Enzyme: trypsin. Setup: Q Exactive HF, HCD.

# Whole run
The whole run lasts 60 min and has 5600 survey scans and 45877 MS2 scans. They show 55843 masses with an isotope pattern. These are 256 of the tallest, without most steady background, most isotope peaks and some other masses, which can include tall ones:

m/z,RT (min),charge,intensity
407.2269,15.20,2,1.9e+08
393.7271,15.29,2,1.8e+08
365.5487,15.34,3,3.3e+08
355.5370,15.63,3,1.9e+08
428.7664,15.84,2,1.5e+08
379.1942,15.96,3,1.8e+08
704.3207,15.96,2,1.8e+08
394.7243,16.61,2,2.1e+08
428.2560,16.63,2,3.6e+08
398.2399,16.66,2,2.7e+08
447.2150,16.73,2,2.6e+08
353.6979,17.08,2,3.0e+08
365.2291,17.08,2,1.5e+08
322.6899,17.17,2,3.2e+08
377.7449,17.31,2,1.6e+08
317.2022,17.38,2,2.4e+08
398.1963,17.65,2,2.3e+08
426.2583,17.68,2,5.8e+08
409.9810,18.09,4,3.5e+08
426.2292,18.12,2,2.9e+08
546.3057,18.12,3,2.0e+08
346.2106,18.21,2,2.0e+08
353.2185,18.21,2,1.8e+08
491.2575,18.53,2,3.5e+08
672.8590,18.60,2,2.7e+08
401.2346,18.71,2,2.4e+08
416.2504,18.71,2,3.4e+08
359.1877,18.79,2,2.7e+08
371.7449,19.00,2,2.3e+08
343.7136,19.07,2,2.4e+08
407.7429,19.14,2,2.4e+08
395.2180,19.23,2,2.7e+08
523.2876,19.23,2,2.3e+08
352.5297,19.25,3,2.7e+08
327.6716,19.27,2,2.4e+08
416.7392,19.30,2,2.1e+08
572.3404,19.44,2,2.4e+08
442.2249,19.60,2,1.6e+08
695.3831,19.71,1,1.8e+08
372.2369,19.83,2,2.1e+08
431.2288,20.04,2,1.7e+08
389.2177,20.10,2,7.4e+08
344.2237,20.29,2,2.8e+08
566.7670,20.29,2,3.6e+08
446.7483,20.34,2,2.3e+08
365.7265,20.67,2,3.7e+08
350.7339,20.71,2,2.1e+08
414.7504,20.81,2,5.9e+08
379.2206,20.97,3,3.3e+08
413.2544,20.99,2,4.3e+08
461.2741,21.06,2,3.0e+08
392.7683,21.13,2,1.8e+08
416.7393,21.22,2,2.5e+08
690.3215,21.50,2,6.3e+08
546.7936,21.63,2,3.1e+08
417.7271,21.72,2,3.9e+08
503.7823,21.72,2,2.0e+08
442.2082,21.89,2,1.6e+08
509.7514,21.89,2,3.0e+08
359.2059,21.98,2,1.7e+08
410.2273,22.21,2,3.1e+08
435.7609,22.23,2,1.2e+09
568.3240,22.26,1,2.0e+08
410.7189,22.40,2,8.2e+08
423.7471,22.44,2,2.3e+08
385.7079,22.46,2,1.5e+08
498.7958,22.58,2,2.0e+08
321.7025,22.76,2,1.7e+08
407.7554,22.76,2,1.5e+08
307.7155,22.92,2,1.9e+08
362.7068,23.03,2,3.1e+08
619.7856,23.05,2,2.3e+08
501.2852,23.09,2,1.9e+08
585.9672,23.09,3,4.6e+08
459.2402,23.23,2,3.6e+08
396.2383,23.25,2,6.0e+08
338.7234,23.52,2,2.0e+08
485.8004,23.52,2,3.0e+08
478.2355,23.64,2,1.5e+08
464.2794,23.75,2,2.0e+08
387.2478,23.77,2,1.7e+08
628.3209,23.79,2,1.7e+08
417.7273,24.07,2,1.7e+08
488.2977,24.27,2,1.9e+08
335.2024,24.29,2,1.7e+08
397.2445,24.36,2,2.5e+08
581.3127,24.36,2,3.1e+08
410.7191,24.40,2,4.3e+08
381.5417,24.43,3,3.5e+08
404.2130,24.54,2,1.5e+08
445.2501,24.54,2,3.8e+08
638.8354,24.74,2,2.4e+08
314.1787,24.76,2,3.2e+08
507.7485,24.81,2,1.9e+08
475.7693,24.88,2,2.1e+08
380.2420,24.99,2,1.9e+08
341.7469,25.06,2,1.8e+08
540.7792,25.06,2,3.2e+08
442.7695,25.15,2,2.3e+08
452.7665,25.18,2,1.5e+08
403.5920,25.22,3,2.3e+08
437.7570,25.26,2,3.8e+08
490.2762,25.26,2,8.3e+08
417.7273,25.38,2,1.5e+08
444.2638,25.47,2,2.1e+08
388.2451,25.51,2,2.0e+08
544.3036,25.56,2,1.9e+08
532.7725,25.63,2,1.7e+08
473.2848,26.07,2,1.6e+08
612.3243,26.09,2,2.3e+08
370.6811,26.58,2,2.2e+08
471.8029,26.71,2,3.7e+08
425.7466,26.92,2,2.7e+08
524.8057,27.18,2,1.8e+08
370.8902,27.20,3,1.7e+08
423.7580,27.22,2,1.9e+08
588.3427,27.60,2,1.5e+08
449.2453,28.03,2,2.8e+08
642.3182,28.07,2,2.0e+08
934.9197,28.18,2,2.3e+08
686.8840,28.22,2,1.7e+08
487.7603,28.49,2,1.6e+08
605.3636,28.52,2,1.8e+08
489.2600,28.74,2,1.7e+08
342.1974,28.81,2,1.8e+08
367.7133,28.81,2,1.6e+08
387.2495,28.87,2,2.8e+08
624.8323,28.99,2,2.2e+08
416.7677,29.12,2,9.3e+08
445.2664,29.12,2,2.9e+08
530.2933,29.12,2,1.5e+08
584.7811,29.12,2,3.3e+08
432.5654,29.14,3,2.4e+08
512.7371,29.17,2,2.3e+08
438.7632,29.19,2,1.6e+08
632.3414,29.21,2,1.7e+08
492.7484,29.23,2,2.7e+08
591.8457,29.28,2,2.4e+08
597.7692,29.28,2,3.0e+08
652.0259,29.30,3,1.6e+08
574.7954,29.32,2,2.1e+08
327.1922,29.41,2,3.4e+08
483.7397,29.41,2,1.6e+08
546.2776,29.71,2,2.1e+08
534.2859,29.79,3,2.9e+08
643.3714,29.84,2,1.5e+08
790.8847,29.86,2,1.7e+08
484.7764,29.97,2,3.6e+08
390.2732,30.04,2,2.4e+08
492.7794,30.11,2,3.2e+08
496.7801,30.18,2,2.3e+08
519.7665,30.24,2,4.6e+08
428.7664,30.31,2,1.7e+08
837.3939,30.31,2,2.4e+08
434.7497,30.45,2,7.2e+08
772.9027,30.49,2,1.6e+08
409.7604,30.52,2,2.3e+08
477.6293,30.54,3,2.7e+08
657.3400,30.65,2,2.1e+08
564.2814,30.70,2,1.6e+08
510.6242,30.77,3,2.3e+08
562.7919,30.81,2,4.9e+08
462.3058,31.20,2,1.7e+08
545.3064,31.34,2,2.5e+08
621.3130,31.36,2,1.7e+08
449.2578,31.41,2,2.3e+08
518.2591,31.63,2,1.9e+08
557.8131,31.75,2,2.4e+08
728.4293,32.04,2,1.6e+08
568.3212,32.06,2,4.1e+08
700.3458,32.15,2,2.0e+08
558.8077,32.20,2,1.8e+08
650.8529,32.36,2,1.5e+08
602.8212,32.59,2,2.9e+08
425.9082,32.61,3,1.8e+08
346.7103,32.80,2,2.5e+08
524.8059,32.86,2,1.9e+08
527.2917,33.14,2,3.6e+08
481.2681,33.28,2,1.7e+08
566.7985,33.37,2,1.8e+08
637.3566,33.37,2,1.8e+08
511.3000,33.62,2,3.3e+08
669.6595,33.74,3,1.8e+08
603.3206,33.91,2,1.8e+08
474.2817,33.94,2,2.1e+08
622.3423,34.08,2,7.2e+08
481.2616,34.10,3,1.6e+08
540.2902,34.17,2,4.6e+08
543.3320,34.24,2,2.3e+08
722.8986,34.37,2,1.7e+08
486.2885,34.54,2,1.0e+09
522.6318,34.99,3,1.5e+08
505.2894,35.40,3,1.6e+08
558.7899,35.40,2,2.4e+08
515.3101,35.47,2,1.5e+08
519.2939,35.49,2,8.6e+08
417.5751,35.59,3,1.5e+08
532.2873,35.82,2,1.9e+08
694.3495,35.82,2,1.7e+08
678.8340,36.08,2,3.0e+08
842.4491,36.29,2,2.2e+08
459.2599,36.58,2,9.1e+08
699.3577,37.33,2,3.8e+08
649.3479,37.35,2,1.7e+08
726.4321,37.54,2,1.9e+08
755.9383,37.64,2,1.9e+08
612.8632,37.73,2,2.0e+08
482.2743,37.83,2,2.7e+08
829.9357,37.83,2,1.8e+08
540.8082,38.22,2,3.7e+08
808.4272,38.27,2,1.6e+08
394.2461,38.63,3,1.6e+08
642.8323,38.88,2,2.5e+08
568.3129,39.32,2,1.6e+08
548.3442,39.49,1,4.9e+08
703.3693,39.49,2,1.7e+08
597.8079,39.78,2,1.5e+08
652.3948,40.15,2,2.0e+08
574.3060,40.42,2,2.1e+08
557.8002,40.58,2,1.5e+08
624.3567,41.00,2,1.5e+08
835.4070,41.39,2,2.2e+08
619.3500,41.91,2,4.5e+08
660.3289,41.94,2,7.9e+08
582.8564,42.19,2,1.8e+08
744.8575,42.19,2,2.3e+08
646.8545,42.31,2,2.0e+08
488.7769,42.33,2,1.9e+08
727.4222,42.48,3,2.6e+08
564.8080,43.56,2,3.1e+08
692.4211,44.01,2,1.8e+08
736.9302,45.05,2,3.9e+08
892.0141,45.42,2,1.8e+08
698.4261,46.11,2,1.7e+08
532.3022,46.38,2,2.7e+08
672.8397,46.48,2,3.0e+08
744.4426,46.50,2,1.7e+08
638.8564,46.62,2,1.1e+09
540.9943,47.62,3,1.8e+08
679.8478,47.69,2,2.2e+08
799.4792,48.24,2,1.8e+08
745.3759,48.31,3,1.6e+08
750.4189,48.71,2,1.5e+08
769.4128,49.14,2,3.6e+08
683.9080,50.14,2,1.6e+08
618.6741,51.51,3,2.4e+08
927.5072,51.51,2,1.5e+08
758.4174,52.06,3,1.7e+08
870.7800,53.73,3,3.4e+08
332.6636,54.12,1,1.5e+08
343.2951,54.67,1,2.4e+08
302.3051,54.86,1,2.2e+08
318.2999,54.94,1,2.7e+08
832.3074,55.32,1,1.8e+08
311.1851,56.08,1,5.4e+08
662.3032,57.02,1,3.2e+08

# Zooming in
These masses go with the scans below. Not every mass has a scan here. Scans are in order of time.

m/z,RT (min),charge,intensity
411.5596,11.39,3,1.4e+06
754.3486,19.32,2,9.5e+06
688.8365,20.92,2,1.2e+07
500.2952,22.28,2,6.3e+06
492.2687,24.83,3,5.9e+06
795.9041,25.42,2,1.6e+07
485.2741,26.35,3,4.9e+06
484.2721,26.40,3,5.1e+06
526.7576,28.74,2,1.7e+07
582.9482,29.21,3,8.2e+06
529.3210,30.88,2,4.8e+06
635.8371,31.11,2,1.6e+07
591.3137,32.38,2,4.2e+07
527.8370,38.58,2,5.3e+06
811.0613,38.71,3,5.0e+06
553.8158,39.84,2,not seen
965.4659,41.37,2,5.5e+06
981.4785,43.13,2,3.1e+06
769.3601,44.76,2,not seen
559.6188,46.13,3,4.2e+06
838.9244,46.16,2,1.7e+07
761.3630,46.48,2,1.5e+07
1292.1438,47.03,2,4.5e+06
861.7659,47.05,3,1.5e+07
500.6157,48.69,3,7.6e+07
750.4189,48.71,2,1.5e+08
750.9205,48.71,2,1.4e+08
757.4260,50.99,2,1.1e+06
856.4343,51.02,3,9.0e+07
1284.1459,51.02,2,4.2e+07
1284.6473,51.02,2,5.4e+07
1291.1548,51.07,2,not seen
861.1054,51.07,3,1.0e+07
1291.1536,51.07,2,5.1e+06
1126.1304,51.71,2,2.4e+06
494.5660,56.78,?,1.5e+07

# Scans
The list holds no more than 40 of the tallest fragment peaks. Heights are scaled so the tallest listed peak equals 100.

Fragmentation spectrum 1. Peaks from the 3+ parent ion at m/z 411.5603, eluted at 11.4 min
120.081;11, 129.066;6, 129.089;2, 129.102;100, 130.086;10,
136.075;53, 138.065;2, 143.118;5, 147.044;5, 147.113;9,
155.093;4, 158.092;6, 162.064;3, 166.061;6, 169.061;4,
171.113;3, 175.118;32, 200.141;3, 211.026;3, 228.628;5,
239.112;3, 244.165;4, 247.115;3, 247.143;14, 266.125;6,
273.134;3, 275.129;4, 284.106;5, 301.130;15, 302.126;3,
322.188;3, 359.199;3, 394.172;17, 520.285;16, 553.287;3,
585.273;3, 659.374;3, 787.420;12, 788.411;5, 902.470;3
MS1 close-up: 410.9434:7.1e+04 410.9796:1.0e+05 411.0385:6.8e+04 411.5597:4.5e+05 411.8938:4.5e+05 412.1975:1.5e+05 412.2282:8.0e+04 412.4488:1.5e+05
Candidates, best first: unassigned

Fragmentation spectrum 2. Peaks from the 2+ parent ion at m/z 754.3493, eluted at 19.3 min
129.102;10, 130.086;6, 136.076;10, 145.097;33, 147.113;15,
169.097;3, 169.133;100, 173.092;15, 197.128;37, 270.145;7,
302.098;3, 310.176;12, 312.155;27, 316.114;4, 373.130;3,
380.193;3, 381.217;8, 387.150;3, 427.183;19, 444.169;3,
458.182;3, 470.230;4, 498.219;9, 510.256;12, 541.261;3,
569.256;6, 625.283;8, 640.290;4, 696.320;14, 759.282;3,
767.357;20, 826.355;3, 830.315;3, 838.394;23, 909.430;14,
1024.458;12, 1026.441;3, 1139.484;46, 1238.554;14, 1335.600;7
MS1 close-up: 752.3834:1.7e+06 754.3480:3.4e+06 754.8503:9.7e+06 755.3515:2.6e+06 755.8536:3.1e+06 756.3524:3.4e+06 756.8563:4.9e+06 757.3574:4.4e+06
Candidates, best first:
* TAPVDDAAAADEAYK (confident, 99%)
Fragment assignments: 129.102 = y1-H2O; 130.086 = y1-NH3; 136.076 = immonium Y; 145.097 = a2; 147.113 = y1; 169.097 = internal AP; 169.133 = internal PV-CO; 173.092 = b2; 197.128 = internal PV; 270.145 = b3; 302.098 = internal DDA; 310.176 = y2; 312.155 = internal PVD; 316.114 = internal ADE; 381.217 = y3; 387.150 = internal AADE; 427.183 = internal PVDD; 498.219 = internal PVDDA; 510.256 = y4; 569.256 = internal PVDDAA; 625.283 = y5; 696.320 = y6; 767.357 = y7; 838.394 = y8; 909.430 = y9; 1024.458 = y10; 1139.484 = y11; 1238.554 = y12; 1335.600 = y13

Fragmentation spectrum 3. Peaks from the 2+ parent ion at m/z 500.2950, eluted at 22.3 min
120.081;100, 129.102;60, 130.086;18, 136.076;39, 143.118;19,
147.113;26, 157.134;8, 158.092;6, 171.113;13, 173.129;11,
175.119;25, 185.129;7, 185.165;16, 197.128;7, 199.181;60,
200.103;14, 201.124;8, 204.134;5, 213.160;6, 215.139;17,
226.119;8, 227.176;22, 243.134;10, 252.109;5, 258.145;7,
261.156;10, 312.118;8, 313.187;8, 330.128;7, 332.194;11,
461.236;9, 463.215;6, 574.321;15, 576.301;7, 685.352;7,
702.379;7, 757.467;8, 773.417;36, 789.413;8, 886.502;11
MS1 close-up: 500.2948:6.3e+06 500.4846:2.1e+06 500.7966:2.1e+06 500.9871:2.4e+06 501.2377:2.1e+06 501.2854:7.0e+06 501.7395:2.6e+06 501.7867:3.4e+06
Candidates, best first:
* LLAQLEANK (confident, 99%)
Fragment assignments: 129.102 = y1-H2O; 130.086 = y1-NH3; 147.113 = y1; 199.181 = a2; 227.176 = b2; 261.156 = y2; 313.187 = internal LAQ; 332.194 = y3; 461.236 = y4; 574.321 = y5; 685.352 = y6-NH3; 702.379 = y6; 773.417 = y7; 886.502 = y8

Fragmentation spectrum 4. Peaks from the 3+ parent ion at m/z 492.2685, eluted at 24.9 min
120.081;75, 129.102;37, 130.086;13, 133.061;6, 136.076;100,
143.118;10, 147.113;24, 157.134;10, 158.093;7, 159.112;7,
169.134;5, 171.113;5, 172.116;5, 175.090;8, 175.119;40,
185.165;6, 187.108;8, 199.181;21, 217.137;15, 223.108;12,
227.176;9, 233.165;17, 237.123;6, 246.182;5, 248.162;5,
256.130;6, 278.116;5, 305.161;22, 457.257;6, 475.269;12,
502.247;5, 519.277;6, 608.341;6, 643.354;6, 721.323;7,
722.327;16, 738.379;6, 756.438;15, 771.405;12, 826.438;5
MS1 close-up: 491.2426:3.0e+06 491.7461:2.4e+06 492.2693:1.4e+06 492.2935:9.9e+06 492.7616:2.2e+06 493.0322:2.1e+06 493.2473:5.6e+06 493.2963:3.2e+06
Candidates, best first:
* YSSVVLGHIN[+0.9840]GTVK (leaning, 70%)
Fragment assignments: 129.102 = y1-H2O; 130.086 = y1-NH3; 136.076 = immonium Y; 147.113 = y1; 223.108 = a2; 246.182 = y2; 502.247 = y5-NH3; 519.277 = y5; 826.438 = y8

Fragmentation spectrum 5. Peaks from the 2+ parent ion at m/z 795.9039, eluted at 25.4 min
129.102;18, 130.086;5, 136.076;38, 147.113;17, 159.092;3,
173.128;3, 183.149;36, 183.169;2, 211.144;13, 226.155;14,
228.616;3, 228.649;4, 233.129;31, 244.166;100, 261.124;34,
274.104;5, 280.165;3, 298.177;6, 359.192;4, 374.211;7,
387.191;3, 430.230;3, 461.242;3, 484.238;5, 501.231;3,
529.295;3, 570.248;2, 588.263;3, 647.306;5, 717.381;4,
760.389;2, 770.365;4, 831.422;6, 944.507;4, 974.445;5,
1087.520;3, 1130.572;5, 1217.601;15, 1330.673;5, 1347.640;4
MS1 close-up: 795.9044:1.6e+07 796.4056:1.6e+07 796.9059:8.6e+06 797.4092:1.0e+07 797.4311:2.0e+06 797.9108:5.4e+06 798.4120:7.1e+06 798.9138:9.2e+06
Candidates, best first:
* YPISGEINSTVADPK (confident, 99%)
Fragment assignments: 129.102 = y1-H2O; 130.086 = y1-NH3; 136.076 = immonium Y; 147.113 = y1; 183.149 = internal PI-CO; 211.144 = internal PI; 226.155 = y2-H2O; 233.129 = a2; 244.166 = y2; 261.124 = b2; 274.104 = internal SGE; 280.165 = internal PIS-H2O; 298.177 = internal PIS; 359.192 = y3; 374.211 = b3; 430.230 = y4; 461.242 = b4; 484.238 = internal PISGE; 529.295 = y5; 647.306 = b6; 717.381 = y7; 760.389 = b7; 831.422 = y8; 944.507 = y9; 1130.572 = y11; 1217.601 = y12; 1347.640 = b13

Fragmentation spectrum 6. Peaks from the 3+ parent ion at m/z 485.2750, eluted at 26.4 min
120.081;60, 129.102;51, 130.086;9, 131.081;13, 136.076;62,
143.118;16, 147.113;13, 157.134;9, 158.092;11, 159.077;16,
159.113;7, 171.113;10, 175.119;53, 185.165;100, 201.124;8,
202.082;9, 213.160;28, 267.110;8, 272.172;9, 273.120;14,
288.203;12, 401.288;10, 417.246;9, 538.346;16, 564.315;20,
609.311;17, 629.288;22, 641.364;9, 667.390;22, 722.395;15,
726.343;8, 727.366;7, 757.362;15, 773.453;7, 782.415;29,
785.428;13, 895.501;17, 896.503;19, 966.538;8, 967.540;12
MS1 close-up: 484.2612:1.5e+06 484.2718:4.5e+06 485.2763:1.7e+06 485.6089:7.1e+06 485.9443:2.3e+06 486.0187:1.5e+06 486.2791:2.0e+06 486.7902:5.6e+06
Candidates, best first:
* IVASNALDEHLIR picked at isotope +3 (confident, 99%)
Fragment assignments: 158.092 = y1-NH3; 175.119 = y1; 185.165 = a2; 213.160 = b2; 273.120 = internal ASN; 288.203 = y2; 401.288 = y3; 538.346 = y4; 667.390 = y5; 782.415 = y6; 895.501 = y7; 896.503 = y7 13C; 966.538 = y8; 967.540 = y8 13C

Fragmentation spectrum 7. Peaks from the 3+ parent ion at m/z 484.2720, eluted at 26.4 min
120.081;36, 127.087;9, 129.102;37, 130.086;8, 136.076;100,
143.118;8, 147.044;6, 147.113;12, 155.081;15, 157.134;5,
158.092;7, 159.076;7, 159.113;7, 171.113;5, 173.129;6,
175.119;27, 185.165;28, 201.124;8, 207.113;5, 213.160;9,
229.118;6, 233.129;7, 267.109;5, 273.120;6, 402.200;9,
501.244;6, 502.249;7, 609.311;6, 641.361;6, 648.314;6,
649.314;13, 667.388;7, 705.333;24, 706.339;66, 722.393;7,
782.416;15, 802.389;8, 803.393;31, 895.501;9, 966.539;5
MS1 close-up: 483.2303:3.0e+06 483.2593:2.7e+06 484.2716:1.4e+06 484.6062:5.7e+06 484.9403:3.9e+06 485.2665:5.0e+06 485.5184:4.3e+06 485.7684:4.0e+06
Candidates, best first:
* IVASNALDEHLIR (confident, 99%)
Fragment assignments: 158.092 = y1-NH3; 175.119 = y1; 185.165 = a2; 213.160 = b2; 667.388 = y5; 782.416 = y6; 895.501 = y7; 966.539 = y8

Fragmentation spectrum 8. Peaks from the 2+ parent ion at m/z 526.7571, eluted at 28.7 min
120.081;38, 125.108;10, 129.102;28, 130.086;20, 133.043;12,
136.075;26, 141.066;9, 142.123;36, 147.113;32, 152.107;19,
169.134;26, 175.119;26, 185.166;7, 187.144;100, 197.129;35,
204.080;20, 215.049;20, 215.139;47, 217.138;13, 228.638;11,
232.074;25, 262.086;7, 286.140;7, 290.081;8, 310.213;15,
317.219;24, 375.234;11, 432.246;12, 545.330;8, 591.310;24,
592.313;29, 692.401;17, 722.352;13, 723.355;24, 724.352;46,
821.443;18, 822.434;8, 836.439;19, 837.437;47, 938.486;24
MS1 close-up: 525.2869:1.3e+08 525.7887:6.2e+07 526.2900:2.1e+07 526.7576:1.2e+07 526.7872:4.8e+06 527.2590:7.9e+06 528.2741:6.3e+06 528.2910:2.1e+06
Candidates, best first:
* AC[+57.0215]EFLDGIK (confident, 99%)
Fragment assignments: 120.081 = immonium F; 129.102 = y1-H2O; 130.086 = y1-NH3; 133.043 = immonium C(cam); 147.113 = y1; 204.080 = a2; 232.074 = b2; 286.140 = internal LDG; 317.219 = y3; 432.246 = y4; 545.330 = y5; 692.401 = y6; 821.443 = y7

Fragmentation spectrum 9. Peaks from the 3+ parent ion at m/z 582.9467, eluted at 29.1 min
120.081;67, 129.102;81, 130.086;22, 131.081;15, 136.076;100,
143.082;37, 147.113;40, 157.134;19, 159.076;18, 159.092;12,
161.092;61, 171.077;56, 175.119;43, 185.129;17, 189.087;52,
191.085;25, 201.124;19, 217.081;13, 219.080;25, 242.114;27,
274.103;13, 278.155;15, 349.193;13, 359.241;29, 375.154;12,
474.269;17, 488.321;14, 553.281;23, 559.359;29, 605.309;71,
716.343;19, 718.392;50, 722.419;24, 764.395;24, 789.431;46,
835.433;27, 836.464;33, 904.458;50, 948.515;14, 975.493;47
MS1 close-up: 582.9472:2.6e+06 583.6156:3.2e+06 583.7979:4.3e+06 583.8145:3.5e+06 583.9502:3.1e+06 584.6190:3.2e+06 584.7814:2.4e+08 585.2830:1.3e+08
Candidates, best first:
* LDDKLTSEEYGFAMK (fairly confident, 90%)
Fragment assignments: 120.081 = immonium F; 129.102 = y1-H2O; 130.086 = y1-NH3; 136.076 = immonium Y; 147.113 = y1; 201.124 = a2; 278.155 = y2; 349.193 = y3; 553.281 = y5; 716.343 = y6

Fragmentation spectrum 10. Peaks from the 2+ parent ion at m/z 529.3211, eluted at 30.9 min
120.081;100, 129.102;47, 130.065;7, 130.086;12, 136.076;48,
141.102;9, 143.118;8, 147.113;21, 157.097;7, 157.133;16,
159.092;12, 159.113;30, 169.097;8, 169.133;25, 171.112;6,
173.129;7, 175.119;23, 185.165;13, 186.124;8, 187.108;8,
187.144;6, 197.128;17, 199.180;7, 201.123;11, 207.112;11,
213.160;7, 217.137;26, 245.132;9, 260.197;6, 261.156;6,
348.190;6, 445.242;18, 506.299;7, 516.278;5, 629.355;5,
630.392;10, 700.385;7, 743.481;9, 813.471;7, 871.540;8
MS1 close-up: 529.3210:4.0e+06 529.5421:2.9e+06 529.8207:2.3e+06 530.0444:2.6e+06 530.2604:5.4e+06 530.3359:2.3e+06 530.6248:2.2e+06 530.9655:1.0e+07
Candidates, best first:
* SVQIQTLLR (leaning, 75%)
Fragment assignments: 159.113 = a2; 169.097 = b2-H2O; 175.119 = y1; 187.108 = b2; 630.392 = y5; 743.481 = y6; 871.540 = y7

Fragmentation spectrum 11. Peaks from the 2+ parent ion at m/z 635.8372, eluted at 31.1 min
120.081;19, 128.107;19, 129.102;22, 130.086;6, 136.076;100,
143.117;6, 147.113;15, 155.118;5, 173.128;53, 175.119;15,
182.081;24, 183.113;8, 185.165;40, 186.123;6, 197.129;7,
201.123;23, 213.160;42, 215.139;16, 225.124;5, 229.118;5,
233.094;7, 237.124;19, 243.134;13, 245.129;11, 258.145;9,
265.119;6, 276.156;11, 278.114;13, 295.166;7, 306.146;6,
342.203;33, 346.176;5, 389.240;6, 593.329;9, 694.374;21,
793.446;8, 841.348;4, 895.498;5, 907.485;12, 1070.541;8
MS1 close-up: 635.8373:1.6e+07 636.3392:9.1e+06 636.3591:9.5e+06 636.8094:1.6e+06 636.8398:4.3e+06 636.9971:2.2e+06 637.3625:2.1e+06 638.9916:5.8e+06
Candidates, best first:
* VTYNVTGFIEK (confident, 99%)
Fragment assignments: 120.081 = immonium F; 129.102 = y1-H2O; 130.086 = y1-NH3; 136.076 = immonium Y; 147.113 = y1; 173.128 = a2; 183.113 = b2-H2O; 201.123 = b2; 215.139 = internal IE-CO; 225.124 = internal IE-H2O; 237.124 = internal TY-CO; 243.134 = internal IE; 258.145 = y2-H2O; 265.119 = internal TY; 276.156 = y2; 278.114 = internal YN; 306.146 = internal TGF; 346.176 = b3-H2O; 389.240 = y3; 593.329 = y5; 694.374 = y6; 793.446 = y7; 907.485 = y8

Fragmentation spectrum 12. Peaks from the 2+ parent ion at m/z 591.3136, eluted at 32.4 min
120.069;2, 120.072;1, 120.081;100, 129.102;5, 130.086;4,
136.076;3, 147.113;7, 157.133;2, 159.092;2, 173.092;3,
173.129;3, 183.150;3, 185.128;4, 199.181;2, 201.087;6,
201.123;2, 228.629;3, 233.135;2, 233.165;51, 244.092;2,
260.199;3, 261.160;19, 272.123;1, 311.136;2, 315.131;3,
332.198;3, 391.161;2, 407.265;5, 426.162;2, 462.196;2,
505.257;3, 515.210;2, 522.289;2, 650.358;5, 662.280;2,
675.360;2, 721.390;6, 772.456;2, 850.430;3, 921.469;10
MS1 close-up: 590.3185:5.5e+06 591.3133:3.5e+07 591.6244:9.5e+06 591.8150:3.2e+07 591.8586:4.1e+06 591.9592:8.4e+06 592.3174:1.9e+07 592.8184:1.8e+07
Candidates, best first:
* FLAEAGADFIK (confident, 99%)
Fragment assignments: 120.081 = immonium F; 129.102 = y1-H2O; 130.086 = y1-NH3; 147.113 = y1; 157.133 = internal LA-CO; 173.092 = internal AE-CO; 185.128 = internal LA; 201.087 = internal AE; 233.165 = a2; 244.092 = internal GAD; 260.199 = y2; 261.160 = b2; 272.123 = internal AEA; 315.131 = internal AGAD; 332.198 = b3; 391.161 = internal GADF; 407.265 = y3; 522.289 = y4; 650.358 = y6; 721.390 = y7; 850.430 = y8; 921.469 = y9

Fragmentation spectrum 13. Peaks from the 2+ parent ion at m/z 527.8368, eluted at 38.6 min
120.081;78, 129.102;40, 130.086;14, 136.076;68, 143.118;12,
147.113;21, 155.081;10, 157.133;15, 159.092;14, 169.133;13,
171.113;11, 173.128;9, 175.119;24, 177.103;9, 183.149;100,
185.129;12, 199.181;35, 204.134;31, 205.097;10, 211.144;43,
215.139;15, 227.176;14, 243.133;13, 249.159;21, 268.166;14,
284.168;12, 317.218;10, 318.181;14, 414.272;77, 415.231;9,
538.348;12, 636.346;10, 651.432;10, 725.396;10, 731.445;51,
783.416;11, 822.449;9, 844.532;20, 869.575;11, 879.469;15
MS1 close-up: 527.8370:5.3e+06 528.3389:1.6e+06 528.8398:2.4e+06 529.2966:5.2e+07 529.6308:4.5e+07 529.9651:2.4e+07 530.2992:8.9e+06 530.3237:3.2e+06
Candidates, best first:
* IPIGFIPLGK (confident, 99%)
Fragment assignments: 120.081 = immonium F; 129.102 = y1-H2O; 130.086 = y1-NH3; 143.118 = internal IG-CO; 147.113 = y1; 171.113 = internal IG; 177.103 = internal GF-CO; 183.149 = a2; 204.134 = y2; 205.097 = internal GF; 211.144 = b2; 268.166 = internal PIG; 317.218 = y3; 318.181 = internal IGF; 414.272 = y4; 731.445 = y7; 844.532 = y8

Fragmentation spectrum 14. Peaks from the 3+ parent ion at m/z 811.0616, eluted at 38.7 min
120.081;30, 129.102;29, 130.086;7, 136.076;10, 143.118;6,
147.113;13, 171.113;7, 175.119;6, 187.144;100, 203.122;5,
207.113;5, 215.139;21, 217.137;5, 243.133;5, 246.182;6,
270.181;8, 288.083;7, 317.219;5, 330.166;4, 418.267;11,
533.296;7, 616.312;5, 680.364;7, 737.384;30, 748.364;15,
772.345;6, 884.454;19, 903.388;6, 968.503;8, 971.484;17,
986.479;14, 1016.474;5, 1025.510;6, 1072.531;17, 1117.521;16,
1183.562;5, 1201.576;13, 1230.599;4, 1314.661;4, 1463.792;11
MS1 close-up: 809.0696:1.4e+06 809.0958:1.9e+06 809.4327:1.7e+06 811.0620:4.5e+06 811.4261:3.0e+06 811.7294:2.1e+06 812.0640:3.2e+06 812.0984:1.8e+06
Candidates, best first: unknown

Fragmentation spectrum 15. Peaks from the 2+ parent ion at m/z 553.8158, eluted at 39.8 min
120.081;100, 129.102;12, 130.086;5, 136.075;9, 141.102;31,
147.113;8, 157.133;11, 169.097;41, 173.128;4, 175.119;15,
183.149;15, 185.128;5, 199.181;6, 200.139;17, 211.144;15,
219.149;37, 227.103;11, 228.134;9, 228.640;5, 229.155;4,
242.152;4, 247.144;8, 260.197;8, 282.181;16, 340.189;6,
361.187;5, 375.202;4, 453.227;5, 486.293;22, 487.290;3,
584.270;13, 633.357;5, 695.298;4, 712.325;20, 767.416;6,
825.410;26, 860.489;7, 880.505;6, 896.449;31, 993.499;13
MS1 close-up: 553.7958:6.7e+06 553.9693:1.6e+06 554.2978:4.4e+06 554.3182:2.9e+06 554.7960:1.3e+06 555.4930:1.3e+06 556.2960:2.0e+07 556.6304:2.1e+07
Candidates, best first:
* FVNLFPEIK (confident, 99%)
Fragment assignments: 120.081 = immonium F; 129.102 = y1-H2O; 130.086 = y1-NH3; 147.113 = y1; 219.149 = a2; 247.144 = b2; 260.197 = y2; 340.189 = internal PEI; 361.187 = b3; 375.202 = internal NLF; 486.293 = y4; 633.357 = y5; 860.489 = y7
Probable co-eluting peptide: LPALQMFMR [z=2] - 175.119 = y1; 211.144 = b2; 282.181 = b3; 453.227 = y3; 584.270 = y4; 712.325 = y5; 825.410 = y6; 896.449 = y7; 993.499 = y8

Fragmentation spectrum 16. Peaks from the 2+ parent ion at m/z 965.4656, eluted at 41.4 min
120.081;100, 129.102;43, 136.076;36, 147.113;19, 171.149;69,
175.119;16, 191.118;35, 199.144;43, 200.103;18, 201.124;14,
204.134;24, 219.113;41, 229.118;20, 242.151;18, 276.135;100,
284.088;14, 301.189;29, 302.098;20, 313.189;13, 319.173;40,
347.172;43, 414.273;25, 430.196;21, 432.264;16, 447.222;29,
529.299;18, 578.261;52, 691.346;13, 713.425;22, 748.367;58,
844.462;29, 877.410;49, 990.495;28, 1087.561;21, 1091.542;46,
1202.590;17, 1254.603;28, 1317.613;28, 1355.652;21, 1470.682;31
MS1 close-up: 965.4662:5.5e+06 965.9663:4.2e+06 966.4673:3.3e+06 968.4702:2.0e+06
Candidates, best first:
* FAGALDTYTIEGLMQDGK (confident, 99%)
Fragment assignments: 120.081 = immonium F; 129.102 = y1-H2O; 136.076 = immonium Y; 147.113 = y1; 191.118 = a2; 200.103 = internal AGA; 201.124 = internal LD-CO; 204.134 = y2; 219.113 = b2; 229.118 = internal LD; 242.151 = internal GAL; 276.135 = b3; 313.189 = internal AGAL; 347.172 = b4; 430.196 = y4-NH3; 447.222 = y4; 578.261 = y5; 691.346 = y6; 748.367 = y7; 877.410 = y8; 990.495 = y9; 1091.542 = y10; 1254.603 = y11; 1355.652 = y12; 1470.682 = y13

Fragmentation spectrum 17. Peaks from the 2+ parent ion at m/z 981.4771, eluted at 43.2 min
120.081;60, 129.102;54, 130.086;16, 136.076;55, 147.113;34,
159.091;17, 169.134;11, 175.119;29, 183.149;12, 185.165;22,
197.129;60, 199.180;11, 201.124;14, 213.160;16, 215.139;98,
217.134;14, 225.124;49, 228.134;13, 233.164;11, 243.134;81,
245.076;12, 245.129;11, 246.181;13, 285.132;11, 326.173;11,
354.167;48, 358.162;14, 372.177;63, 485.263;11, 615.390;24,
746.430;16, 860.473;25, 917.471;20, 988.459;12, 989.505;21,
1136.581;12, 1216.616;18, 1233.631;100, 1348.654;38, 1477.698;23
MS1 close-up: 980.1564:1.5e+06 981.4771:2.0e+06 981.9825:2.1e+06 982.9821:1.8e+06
Candidates, best first: no reliable match

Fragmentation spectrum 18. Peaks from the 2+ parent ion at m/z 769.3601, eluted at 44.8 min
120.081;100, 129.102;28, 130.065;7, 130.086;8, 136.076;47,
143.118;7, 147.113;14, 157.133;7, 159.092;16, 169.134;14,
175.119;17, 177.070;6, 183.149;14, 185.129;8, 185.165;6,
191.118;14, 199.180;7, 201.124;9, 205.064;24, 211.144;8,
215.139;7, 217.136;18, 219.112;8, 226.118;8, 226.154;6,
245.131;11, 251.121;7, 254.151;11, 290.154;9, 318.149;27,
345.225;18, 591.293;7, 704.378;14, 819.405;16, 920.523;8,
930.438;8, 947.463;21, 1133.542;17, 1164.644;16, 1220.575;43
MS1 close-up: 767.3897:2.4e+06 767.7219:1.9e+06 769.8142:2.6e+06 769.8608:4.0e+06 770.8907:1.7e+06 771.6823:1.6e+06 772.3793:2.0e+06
Candidates, best first:
* M[+15.9949]GISWQDLMDLGR (confident, 99%)
Fragment assignments: 159.092 = immonium W; 175.119 = y1; 177.070 = a2; 205.064 = b2; 254.151 = b3-CH4SO; 290.154 = a3; 318.149 = b3; 345.225 = y3; 591.293 = y5; 704.378 = y6; 819.405 = y7; 930.438 = y8-NH3; 947.463 = y8; 1133.542 = y9; 1220.575 = y10

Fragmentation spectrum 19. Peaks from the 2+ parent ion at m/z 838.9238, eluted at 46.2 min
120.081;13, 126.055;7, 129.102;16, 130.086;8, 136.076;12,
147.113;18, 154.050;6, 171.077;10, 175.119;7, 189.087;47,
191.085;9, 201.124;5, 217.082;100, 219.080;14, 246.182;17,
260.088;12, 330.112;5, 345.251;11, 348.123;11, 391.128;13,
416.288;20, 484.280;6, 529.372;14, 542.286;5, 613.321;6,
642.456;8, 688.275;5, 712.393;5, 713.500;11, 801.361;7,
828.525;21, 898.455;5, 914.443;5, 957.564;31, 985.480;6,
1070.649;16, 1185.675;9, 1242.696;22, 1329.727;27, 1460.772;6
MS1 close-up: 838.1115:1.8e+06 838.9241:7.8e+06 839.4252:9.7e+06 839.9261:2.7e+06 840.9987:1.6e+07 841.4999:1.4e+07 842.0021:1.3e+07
Candidates, best first:
* SEMSGDLEDALLAVVK (confident, 99%)
Fragment assignments: 129.102 = y1-H2O; 130.086 = y1-NH3; 147.113 = y1; 189.087 = a2; 191.085 = internal MS-CO; 217.082 = b2; 219.080 = internal MS; 246.182 = y2; 260.088 = internal SGD; 330.112 = b3-H2O; 345.251 = y3; 348.123 = b3; 391.128 = internal MSGD; 416.288 = y4; 529.372 = y5; 642.456 = y6; 713.500 = y7; 828.525 = y8; 957.564 = y9; 1070.649 = y10; 1185.675 = y11; 1242.696 = y12; 1329.727 = y13; 1460.772 = y14

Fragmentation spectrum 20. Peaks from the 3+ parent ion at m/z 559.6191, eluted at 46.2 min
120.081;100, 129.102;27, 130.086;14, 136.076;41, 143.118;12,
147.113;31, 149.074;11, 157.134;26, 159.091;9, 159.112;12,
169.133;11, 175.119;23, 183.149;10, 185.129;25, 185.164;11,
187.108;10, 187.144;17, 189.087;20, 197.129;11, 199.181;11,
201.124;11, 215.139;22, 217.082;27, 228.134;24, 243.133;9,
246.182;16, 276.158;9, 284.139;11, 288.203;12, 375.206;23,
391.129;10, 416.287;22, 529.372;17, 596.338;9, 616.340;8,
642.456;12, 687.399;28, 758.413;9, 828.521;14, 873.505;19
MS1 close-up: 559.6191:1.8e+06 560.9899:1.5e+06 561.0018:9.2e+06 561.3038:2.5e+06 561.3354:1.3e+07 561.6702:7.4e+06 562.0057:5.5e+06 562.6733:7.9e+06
The same neutral mass as scan 19, in a different charge state and at about the same time. The peaks in common include scan 19's b2, y1, y2, y4, y5, y6 and y8.
Candidates, best first:
* SEMSGDLEDALLAVVK (fairly confident, 90%)
Fragment assignments: 129.102 = y1-H2O; 130.086 = y1-NH3; 147.113 = y1; 189.087 = a2; 217.082 = b2; 246.182 = y2; 391.129 = internal MSGD; 416.287 = y4; 529.372 = y5; 642.456 = y6; 828.521 = y8

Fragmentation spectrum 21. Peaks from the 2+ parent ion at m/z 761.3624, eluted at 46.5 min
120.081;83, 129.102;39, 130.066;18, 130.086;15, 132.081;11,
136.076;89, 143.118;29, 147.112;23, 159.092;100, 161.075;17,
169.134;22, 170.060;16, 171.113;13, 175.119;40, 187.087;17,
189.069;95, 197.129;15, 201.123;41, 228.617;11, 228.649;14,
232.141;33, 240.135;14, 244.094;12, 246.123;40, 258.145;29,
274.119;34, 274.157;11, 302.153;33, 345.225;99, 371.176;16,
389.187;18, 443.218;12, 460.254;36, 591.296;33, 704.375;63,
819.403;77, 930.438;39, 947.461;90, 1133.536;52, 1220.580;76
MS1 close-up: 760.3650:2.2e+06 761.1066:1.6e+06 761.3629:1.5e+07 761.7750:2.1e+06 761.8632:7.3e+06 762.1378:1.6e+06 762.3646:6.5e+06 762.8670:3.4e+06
Relative to scan 18, this peptide measures about 16.00 Da lighter. The peaks in common include scan 18's y1, y3, y5, y6, y7, y8, y9 and y10. Moved by the same mass: that scan's b2 to 189.069, b3 to 302.153.
Candidates, best first:
* MGISWQDLMDLGR (confident, 99%)
Fragment assignments: 143.118 = internal GI-CO; 159.092 = immonium W; 161.075 = a2; 171.113 = internal GI; 175.119 = y1; 189.069 = b2; 201.123 = internal IS; 232.141 = y2; 240.135 = internal GIS-H2O; 244.094 = internal QD; 246.123 = internal SW-CO; 258.145 = internal GIS; 274.119 = internal SW; 274.157 = a3; 302.153 = b3; 345.225 = y3; 371.176 = b4-H2O; 389.187 = b4; 460.254 = y4; 591.296 = y5; 704.375 = y6; 819.403 = y7; 930.438 = y8-NH3; 947.461 = y8; 1133.536 = y9; 1220.580 = y10

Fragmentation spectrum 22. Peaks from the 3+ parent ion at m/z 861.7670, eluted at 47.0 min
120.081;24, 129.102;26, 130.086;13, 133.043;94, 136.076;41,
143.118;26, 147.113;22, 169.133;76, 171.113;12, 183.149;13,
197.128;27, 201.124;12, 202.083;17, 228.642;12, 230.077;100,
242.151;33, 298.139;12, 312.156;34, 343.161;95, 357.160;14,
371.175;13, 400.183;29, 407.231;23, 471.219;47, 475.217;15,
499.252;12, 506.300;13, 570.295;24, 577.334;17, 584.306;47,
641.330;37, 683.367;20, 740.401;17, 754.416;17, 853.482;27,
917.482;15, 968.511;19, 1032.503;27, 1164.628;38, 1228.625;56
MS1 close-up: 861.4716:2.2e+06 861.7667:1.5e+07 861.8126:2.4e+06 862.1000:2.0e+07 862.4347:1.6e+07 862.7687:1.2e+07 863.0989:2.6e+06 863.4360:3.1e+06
Candidates, best first:
* NDIQIVGINDLC[+57.0215]PVDYLAYM[+15.9949]LK (confident, 99%)
Fragment assignments: 129.102 = y1-H2O; 130.086 = y1-NH3; 133.043 = immonium C(cam); 136.076 = immonium Y; 143.118 = internal GI-CO; 147.113 = y1; 169.133 = internal PV-CO; 171.113 = internal GI; 197.128 = internal PV; 202.083 = a2; 230.077 = b2; 242.151 = internal IQ; 312.156 = internal PVD; 343.161 = b3; 357.160 = internal C[+57.0215]PV; 371.175 = internal LC[+57.0215]P; 400.183 = internal GIND; 407.231 = y3; 471.219 = b4; 475.217 = internal PVDY; 506.300 = y4-CH4SO; 570.295 = y4; 577.334 = y5-CH4SO; 584.306 = b5; 641.330 = y5; 683.367 = b6; 740.401 = b7; 754.416 = y6; 853.482 = b8; 917.482 = y7; 968.511 = y8-CH4SO; 1032.503 = y8; 1164.628 = y10-CH4SO; 1228.625 = y10

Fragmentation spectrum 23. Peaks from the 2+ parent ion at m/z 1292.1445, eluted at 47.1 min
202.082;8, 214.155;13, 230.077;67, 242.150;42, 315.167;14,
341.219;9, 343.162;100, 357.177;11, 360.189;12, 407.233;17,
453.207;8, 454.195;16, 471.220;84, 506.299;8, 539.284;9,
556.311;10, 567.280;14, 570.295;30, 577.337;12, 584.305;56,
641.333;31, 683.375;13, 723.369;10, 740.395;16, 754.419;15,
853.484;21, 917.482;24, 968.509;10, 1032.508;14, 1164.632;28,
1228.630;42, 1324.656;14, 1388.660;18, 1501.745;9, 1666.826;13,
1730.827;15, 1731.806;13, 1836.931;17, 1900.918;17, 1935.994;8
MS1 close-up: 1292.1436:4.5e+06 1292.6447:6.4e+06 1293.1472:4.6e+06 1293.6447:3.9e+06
The same neutral mass as scan 22, in a different charge state and at about the same time. Recurring here: that scan's b8, y3, y4, y5, y6, y7, y8 and y10.
Candidates, best first:
* NDIQIVGINDLC[+57.0215]PVDYLAYM[+15.9949]LK (confident, 99%)
Fragment assignments: 202.082 = a2; 214.155 = internal IQ-CO; 230.077 = b2; 242.150 = internal IQ; 315.167 = a3; 341.219 = internal QIV; 343.162 = b3; 357.177 = internal DIQ; 407.233 = y3; 453.207 = b4-H2O; 454.195 = b4-NH3; 471.220 = b4; 506.299 = y4-CH4SO; 556.311 = a5; 567.280 = b5-NH3; 570.295 = y4; 577.337 = y5-CH4SO; 584.305 = b5; 641.333 = y5; 683.375 = b6; 723.369 = b7-NH3; 740.395 = b7; 754.419 = y6; 853.484 = b8; 917.482 = y7; 968.509 = y8-CH4SO; 1032.508 = y8; 1164.632 = y10-CH4SO; 1228.630 = y10; 1324.656 = y11-CH4SO; 1388.660 = y11; 1501.745 = y12; 1666.826 = b15; 1730.827 = y14; 1836.931 = y16-CH4SO; 1900.918 = y16; 1935.994 = y17-CH4SO

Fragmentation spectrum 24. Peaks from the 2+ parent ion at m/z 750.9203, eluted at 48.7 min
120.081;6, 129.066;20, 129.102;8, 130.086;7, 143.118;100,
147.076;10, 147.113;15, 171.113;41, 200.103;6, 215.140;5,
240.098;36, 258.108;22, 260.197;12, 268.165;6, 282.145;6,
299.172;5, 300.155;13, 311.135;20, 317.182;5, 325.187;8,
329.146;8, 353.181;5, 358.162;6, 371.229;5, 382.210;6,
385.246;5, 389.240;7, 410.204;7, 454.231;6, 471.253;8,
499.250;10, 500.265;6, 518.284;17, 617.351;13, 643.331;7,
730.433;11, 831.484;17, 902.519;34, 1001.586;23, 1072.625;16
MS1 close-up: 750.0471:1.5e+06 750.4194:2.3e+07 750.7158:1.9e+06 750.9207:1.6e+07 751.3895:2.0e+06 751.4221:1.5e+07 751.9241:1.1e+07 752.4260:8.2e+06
Candidates, best first:
* GIEQAVATLVEEIK picked at isotope +1 (confident, 99%)
Fragment assignments: 129.102 = y1-H2O; 130.086 = y1-NH3; 143.118 = a2; 147.113 = y1; 171.113 = b2; 200.103 = internal QA; 215.140 = internal TL; 240.098 = internal EQ-H2O; 258.108 = internal EQ; 260.197 = y2; 282.145 = b3-H2O; 299.172 = internal QAV; 300.155 = b3; 311.135 = internal EQA-H2O; 329.146 = internal EQA; 358.162 = internal VEE; 371.229 = y3-H2O; 385.246 = internal VATL; 389.240 = y3; 410.204 = b4-H2O; 471.253 = a5; 499.250 = b5; 518.284 = y4; 617.351 = y5; 730.433 = y6; 831.484 = y7; 902.519 = y8; 1001.586 = y9; 1072.625 = y10

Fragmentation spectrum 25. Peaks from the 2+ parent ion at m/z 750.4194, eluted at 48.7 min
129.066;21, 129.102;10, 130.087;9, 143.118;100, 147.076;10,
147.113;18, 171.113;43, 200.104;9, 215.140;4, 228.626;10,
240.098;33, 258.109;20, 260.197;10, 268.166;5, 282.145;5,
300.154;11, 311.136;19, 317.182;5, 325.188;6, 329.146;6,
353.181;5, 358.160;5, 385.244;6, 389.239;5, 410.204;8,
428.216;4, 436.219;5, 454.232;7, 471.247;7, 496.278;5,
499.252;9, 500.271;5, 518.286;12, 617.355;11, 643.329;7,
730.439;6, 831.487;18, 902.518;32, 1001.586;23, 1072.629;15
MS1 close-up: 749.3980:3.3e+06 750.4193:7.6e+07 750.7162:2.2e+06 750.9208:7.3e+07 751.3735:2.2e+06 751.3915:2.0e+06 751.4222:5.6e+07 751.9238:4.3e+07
Candidates, best first:
* GIEQAVATLVEEIK (confident, 99%)
Fragment assignments: 129.102 = y1-H2O; 130.087 = y1-NH3; 143.118 = a2; 147.113 = y1; 171.113 = b2; 200.104 = internal QA; 215.140 = internal TL; 240.098 = internal EQ-H2O; 258.109 = internal EQ; 260.197 = y2; 282.145 = b3-H2O; 300.154 = b3; 311.136 = internal EQA-H2O; 329.146 = internal EQA; 358.160 = internal VEE; 385.244 = internal VATL; 389.239 = y3; 410.204 = b4-H2O; 428.216 = b4; 471.247 = internal LVEE; 499.252 = b5; 500.271 = y4-H2O; 518.286 = y4; 617.355 = y5; 730.439 = y6; 831.487 = y7; 902.518 = y8; 1001.586 = y9; 1072.629 = y10

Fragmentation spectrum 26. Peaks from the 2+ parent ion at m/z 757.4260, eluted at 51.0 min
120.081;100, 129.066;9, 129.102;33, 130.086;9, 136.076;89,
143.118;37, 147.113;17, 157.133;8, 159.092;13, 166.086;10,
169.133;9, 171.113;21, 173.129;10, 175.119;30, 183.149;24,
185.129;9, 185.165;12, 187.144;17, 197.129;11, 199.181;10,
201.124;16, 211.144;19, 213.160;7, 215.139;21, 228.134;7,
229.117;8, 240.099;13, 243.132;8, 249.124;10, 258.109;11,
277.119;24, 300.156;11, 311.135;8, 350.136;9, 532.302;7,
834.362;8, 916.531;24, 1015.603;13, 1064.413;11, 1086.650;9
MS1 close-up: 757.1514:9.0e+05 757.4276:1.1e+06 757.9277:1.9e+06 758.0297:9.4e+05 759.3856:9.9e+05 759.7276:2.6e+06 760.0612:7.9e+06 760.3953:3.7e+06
Candidates, best first:
* GIEQAVATLVEE[+14.0157]IK (tentative, 45%)
* GIEQAVATLVE[+14.0157]EIK (tentative, 45%)
Fragment assignments for the leading candidate: 129.102 = y1-H2O; 130.086 = y1-NH3; 143.118 = a2; 147.113 = y1; 171.113 = b2; 300.156 = b3; 532.302 = y4; 916.531 = y8; 1015.603 = y9; 1086.650 = y10

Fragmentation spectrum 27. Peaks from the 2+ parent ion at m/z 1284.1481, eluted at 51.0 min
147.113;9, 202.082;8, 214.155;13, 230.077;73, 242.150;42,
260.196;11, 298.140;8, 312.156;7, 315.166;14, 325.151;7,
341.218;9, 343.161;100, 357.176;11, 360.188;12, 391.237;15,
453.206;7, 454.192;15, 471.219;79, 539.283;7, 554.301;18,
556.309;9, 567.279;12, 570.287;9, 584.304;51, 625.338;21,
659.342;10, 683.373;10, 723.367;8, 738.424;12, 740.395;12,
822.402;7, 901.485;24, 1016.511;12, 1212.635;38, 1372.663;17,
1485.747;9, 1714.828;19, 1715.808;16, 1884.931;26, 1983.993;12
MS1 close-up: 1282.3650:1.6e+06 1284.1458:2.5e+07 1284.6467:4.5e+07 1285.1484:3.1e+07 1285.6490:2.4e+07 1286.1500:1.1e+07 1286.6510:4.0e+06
Compared with scan 23, this peptide measures about 15.99 Da lighter. Recurring here: scan 23's b2, b3, b4, b5, b6 and b7. Shifted by that mass: that scan's y3 to 391.237, y4 to 554.301, y5 to 625.338, y6 to 738.424, y7 to 901.485.
Candidates, best first:
* NDIQIVGINDLC[+57.0215]PVDYLAYMLK (confident, 99%)
Fragment assignments: 147.113 = y1; 202.082 = a2; 214.155 = internal IQ-CO; 230.077 = b2; 242.150 = internal IQ; 260.196 = y2; 312.156 = internal PVD; 315.166 = a3; 325.151 = b3-H2O; 341.218 = internal QIV; 343.161 = b3; 357.176 = internal DIQ; 391.237 = y3; 453.206 = b4-H2O; 454.192 = b4-NH3; 471.219 = b4; 554.301 = y4; 556.309 = a5; 567.279 = b5-NH3; 584.304 = b5; 625.338 = y5; 659.342 = internal PVDYLA; 683.373 = b6; 723.367 = b7-NH3; 738.424 = y6; 740.395 = b7; 901.485 = y7; 1016.511 = y8; 1212.635 = y10; 1372.663 = y11; 1485.747 = y12; 1714.828 = y14; 1884.931 = y16; 1983.993 = y17

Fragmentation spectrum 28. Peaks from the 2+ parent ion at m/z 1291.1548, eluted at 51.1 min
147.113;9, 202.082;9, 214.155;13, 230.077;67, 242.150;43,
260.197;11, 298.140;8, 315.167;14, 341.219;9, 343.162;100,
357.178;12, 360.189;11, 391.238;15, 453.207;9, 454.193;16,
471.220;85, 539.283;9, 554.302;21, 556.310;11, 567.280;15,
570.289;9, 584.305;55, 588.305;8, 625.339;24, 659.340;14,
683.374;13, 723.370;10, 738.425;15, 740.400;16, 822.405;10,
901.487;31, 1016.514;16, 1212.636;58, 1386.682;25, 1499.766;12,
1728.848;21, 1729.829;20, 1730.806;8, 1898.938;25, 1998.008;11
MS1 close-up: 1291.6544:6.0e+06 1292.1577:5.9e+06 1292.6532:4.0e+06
Compared with scan 27, this peptide measures about 14.01 Da heavier. Recurring here: scan 27's y2, y3, y4, y5, y6, y7, y8 and y10. Moved by the same mass: scan 27's y11 to 1386.682, y12 to 1499.766, y14 to 1728.848, y16 to 1898.938, y17 to 1998.008.
Candidates, best first:
* NDIQIVGINDLC[+71.0371]PVDYLAYMLK (fairly confident, 90%)
Fragment assignments: 147.113 = y1; 202.082 = a2; 214.155 = internal IQ-CO; 230.077 = b2; 242.150 = internal IQ; 260.197 = y2; 315.167 = a3; 341.219 = internal QIV; 343.162 = b3; 357.178 = internal DIQ; 391.238 = y3; 453.207 = b4-H2O; 454.193 = b4-NH3; 471.220 = b4; 554.302 = y4; 556.310 = a5; 567.280 = b5-NH3; 584.305 = b5; 588.305 = internal PVDYL; 625.339 = y5; 659.340 = internal PVDYLA; 683.374 = b6; 723.370 = b7-NH3; 738.425 = y6; 740.400 = b7; 901.487 = y7; 1016.514 = y8; 1212.636 = y10; 1386.682 = y11; 1499.766 = y12; 1728.848 = y14; 1898.938 = y16; 1998.008 = y17

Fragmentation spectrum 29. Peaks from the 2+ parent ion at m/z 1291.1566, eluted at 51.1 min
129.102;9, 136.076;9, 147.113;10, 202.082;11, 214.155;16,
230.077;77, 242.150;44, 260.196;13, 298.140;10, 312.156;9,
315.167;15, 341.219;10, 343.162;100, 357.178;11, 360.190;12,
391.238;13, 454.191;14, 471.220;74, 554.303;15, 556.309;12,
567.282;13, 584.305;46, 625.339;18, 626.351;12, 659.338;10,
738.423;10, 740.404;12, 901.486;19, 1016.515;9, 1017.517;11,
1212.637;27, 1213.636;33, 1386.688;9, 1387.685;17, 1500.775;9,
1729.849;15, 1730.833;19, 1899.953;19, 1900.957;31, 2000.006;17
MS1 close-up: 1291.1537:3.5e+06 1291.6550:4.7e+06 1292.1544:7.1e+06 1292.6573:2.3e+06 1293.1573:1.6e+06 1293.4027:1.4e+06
The same precursor as scan 28 and at about the same time. Recurring here: scan 28's y3, y4, y5, y6, y7, y8, y10 and y11.
Candidates, best first:
* NDIQIVGINDLC[+71.0371]PVDYLAYMLK (fairly confident, 90%)
Fragment assignments: 129.102 = y1-H2O; 136.076 = immonium Y; 147.113 = y1; 202.082 = a2; 214.155 = internal IQ-CO; 230.077 = b2; 242.150 = internal IQ; 260.196 = y2; 312.156 = internal PVD; 315.167 = a3; 341.219 = internal QIV; 343.162 = b3; 357.178 = internal DIQ; 391.238 = y3; 454.191 = b4-NH3; 471.220 = b4; 554.303 = y4; 556.309 = a5; 567.282 = b5-NH3; 584.305 = b5; 625.339 = y5; 659.338 = internal PVDYLA; 738.423 = y6; 901.486 = y7; 1016.515 = y8; 1017.517 = y8 13C; 1212.637 = y10; 1213.636 = y10 13C; 1386.688 = y11

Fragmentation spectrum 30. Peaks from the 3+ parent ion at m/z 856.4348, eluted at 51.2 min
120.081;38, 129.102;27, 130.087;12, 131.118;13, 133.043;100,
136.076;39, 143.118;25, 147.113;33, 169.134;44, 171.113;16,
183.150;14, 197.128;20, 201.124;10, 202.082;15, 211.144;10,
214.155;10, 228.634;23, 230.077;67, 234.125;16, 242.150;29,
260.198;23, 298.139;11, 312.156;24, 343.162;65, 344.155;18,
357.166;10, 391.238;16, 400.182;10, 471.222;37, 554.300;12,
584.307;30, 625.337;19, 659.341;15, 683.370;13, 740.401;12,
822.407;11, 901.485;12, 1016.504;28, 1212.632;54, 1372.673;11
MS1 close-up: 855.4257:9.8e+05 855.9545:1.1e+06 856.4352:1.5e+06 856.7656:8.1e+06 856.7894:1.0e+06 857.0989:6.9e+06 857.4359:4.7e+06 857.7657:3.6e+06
Same neutral mass as scan 27, at another charge and at about the same time. The peaks in common include that scan's y2, y3, y4, y5, y7, y8, y10 and y11.
Candidates, best first:
* NDIQIVGINDLC[+57.0215]PVDYLAYMLK (confident, 99%)
Fragment assignments: 129.102 = y1-H2O; 130.087 = y1-NH3; 133.043 = immonium C(cam); 136.076 = immonium Y; 143.118 = internal GI-CO; 147.113 = y1; 169.134 = internal PV-CO; 171.113 = internal GI; 197.128 = internal PV; 202.082 = a2; 214.155 = internal IQ-CO; 230.077 = b2; 242.150 = internal IQ; 260.198 = y2; 312.156 = internal PVD; 343.162 = b3; 391.238 = y3; 400.182 = internal GIND; 471.222 = b4; 554.300 = y4; 584.307 = b5; 625.337 = y5; 659.341 = internal PVDYLA; 683.370 = b6; 740.401 = b7; 901.485 = y7; 1016.504 = y8; 1212.632 = y10; 1372.673 = y11

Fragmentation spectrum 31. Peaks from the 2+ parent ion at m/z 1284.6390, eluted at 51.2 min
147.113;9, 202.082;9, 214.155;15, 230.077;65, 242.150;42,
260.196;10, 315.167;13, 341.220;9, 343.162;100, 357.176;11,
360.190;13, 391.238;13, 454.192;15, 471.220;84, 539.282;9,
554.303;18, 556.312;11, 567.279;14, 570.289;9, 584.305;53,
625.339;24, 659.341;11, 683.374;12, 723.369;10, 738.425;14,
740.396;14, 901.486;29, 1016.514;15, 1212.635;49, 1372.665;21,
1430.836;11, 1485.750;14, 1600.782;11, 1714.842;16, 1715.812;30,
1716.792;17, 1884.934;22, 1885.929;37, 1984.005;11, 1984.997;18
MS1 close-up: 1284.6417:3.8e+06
Against scan 30, this peptide measures about 0.98 Da heavier. Shared peaks include scan 30's y2, y3, y4, y5, y7, y8, y10 and y11.
Candidates, best first:
* NDIQIVGIN[+0.9840]DLC[+57.0215]PVDYLAYMLK (confident, 98%)
Fragment assignments: 147.113 = y1; 202.082 = a2; 214.155 = internal IQ-CO; 230.077 = b2; 242.150 = internal IQ; 260.196 = y2; 315.167 = a3; 341.220 = internal QIV; 343.162 = b3; 357.176 = internal DIQ; 391.238 = y3; 454.192 = b4-NH3; 471.220 = b4; 554.303 = y4; 556.312 = a5; 567.279 = b5-NH3; 584.305 = b5; 625.339 = y5; 659.341 = internal PVDYLA; 683.374 = b6; 723.369 = b7-NH3; 738.425 = y6; 740.396 = b7; 901.486 = y7; 1016.514 = y8; 1212.635 = y10; 1372.665 = y11; 1485.750 = y12; 1600.782 = y13; 1715.812 = y14

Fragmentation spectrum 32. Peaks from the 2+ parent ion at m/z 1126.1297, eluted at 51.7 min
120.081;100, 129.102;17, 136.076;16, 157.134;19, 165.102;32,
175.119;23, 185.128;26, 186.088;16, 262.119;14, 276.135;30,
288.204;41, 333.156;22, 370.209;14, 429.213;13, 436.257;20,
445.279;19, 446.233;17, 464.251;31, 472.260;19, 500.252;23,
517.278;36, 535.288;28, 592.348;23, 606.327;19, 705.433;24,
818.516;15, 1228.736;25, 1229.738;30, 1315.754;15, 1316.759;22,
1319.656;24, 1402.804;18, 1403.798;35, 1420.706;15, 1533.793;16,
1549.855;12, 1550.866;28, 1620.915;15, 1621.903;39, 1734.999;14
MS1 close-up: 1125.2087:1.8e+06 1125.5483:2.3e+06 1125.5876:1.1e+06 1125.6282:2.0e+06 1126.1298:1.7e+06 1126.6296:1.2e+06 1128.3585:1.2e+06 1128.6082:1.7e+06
Candidates, best first:
* ALADFIAFSSPEAIILFGGLAK (fairly confident, 90%)
Fragment assignments: 120.081 = immonium F; 129.102 = y1-H2O; 157.134 = a2; 185.128 = b2; 262.119 = internal FGG; 445.279 = y5; 500.252 = b5-H2O; 592.348 = y6; 705.433 = y7; 818.516 = y8; 1228.736 = y12; 1229.738 = y12 13C; 1315.754 = y13; 1316.759 = y13 13C; 1402.804 = y14; 1549.855 = y15; 1620.915 = y16

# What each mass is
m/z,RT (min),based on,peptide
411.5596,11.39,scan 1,no label
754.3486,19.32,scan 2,TAPVDDAAAADEAYK
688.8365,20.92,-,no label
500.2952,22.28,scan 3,LLAQLEANK
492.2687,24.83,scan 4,YSSVVLGHIN[+0.9840]GTVK (uncertain)
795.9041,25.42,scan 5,YPISGEINSTVADPK
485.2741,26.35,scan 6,IVASNALDEHLIR picked at isotope +3
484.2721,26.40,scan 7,IVASNALDEHLIR
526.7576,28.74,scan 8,AC[+57.0215]EFLDGIK
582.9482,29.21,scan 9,LDDKLTSEEYGFAMK
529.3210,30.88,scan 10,SVQIQTLLR (uncertain)
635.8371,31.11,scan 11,VTYNVTGFIEK
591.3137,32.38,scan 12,FLAEAGADFIK
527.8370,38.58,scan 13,IPIGFIPLGK
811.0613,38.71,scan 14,no label
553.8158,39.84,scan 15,FVNLFPEIK
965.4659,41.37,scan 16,FAGALDTYTIEGLMQDGK
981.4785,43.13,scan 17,no label
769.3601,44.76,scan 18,M[+15.9949]GISWQDLMDLGR
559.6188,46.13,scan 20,SEMSGDLEDALLAVVK
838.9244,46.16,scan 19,SEMSGDLEDALLAVVK
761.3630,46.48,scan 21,MGISWQDLMDLGR
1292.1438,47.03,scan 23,NDIQIVGINDLC[+57.0215]PVDYLAYM[+15.9949]LK
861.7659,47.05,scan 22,NDIQIVGINDLC[+57.0215]PVDYLAYM[+15.9949]LK
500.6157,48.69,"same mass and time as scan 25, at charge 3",GIEQAVATLVEEIK
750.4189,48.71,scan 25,GIEQAVATLVEEIK
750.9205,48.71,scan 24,GIEQAVATLVEEIK picked at isotope +1
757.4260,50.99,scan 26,GIEQAVATLVEE[+14.0157]IK (site uncertain)
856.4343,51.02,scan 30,NDIQIVGINDLC[+57.0215]PVDYLAYMLK
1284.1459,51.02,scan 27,NDIQIVGINDLC[+57.0215]PVDYLAYMLK
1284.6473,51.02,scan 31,NDIQIVGIN[+0.9840]DLC[+57.0215]PVDYLAYMLK
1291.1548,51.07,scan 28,NDIQIVGINDLC[+71.0371]PVDYLAYMLK
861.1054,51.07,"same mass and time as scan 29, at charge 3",NDIQIVGINDLC[+71.0371]PVDYLAYMLK
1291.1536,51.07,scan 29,NDIQIVGINDLC[+71.0371]PVDYLAYMLK
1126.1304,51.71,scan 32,ALADFIAFSSPEAIILFGGLAK
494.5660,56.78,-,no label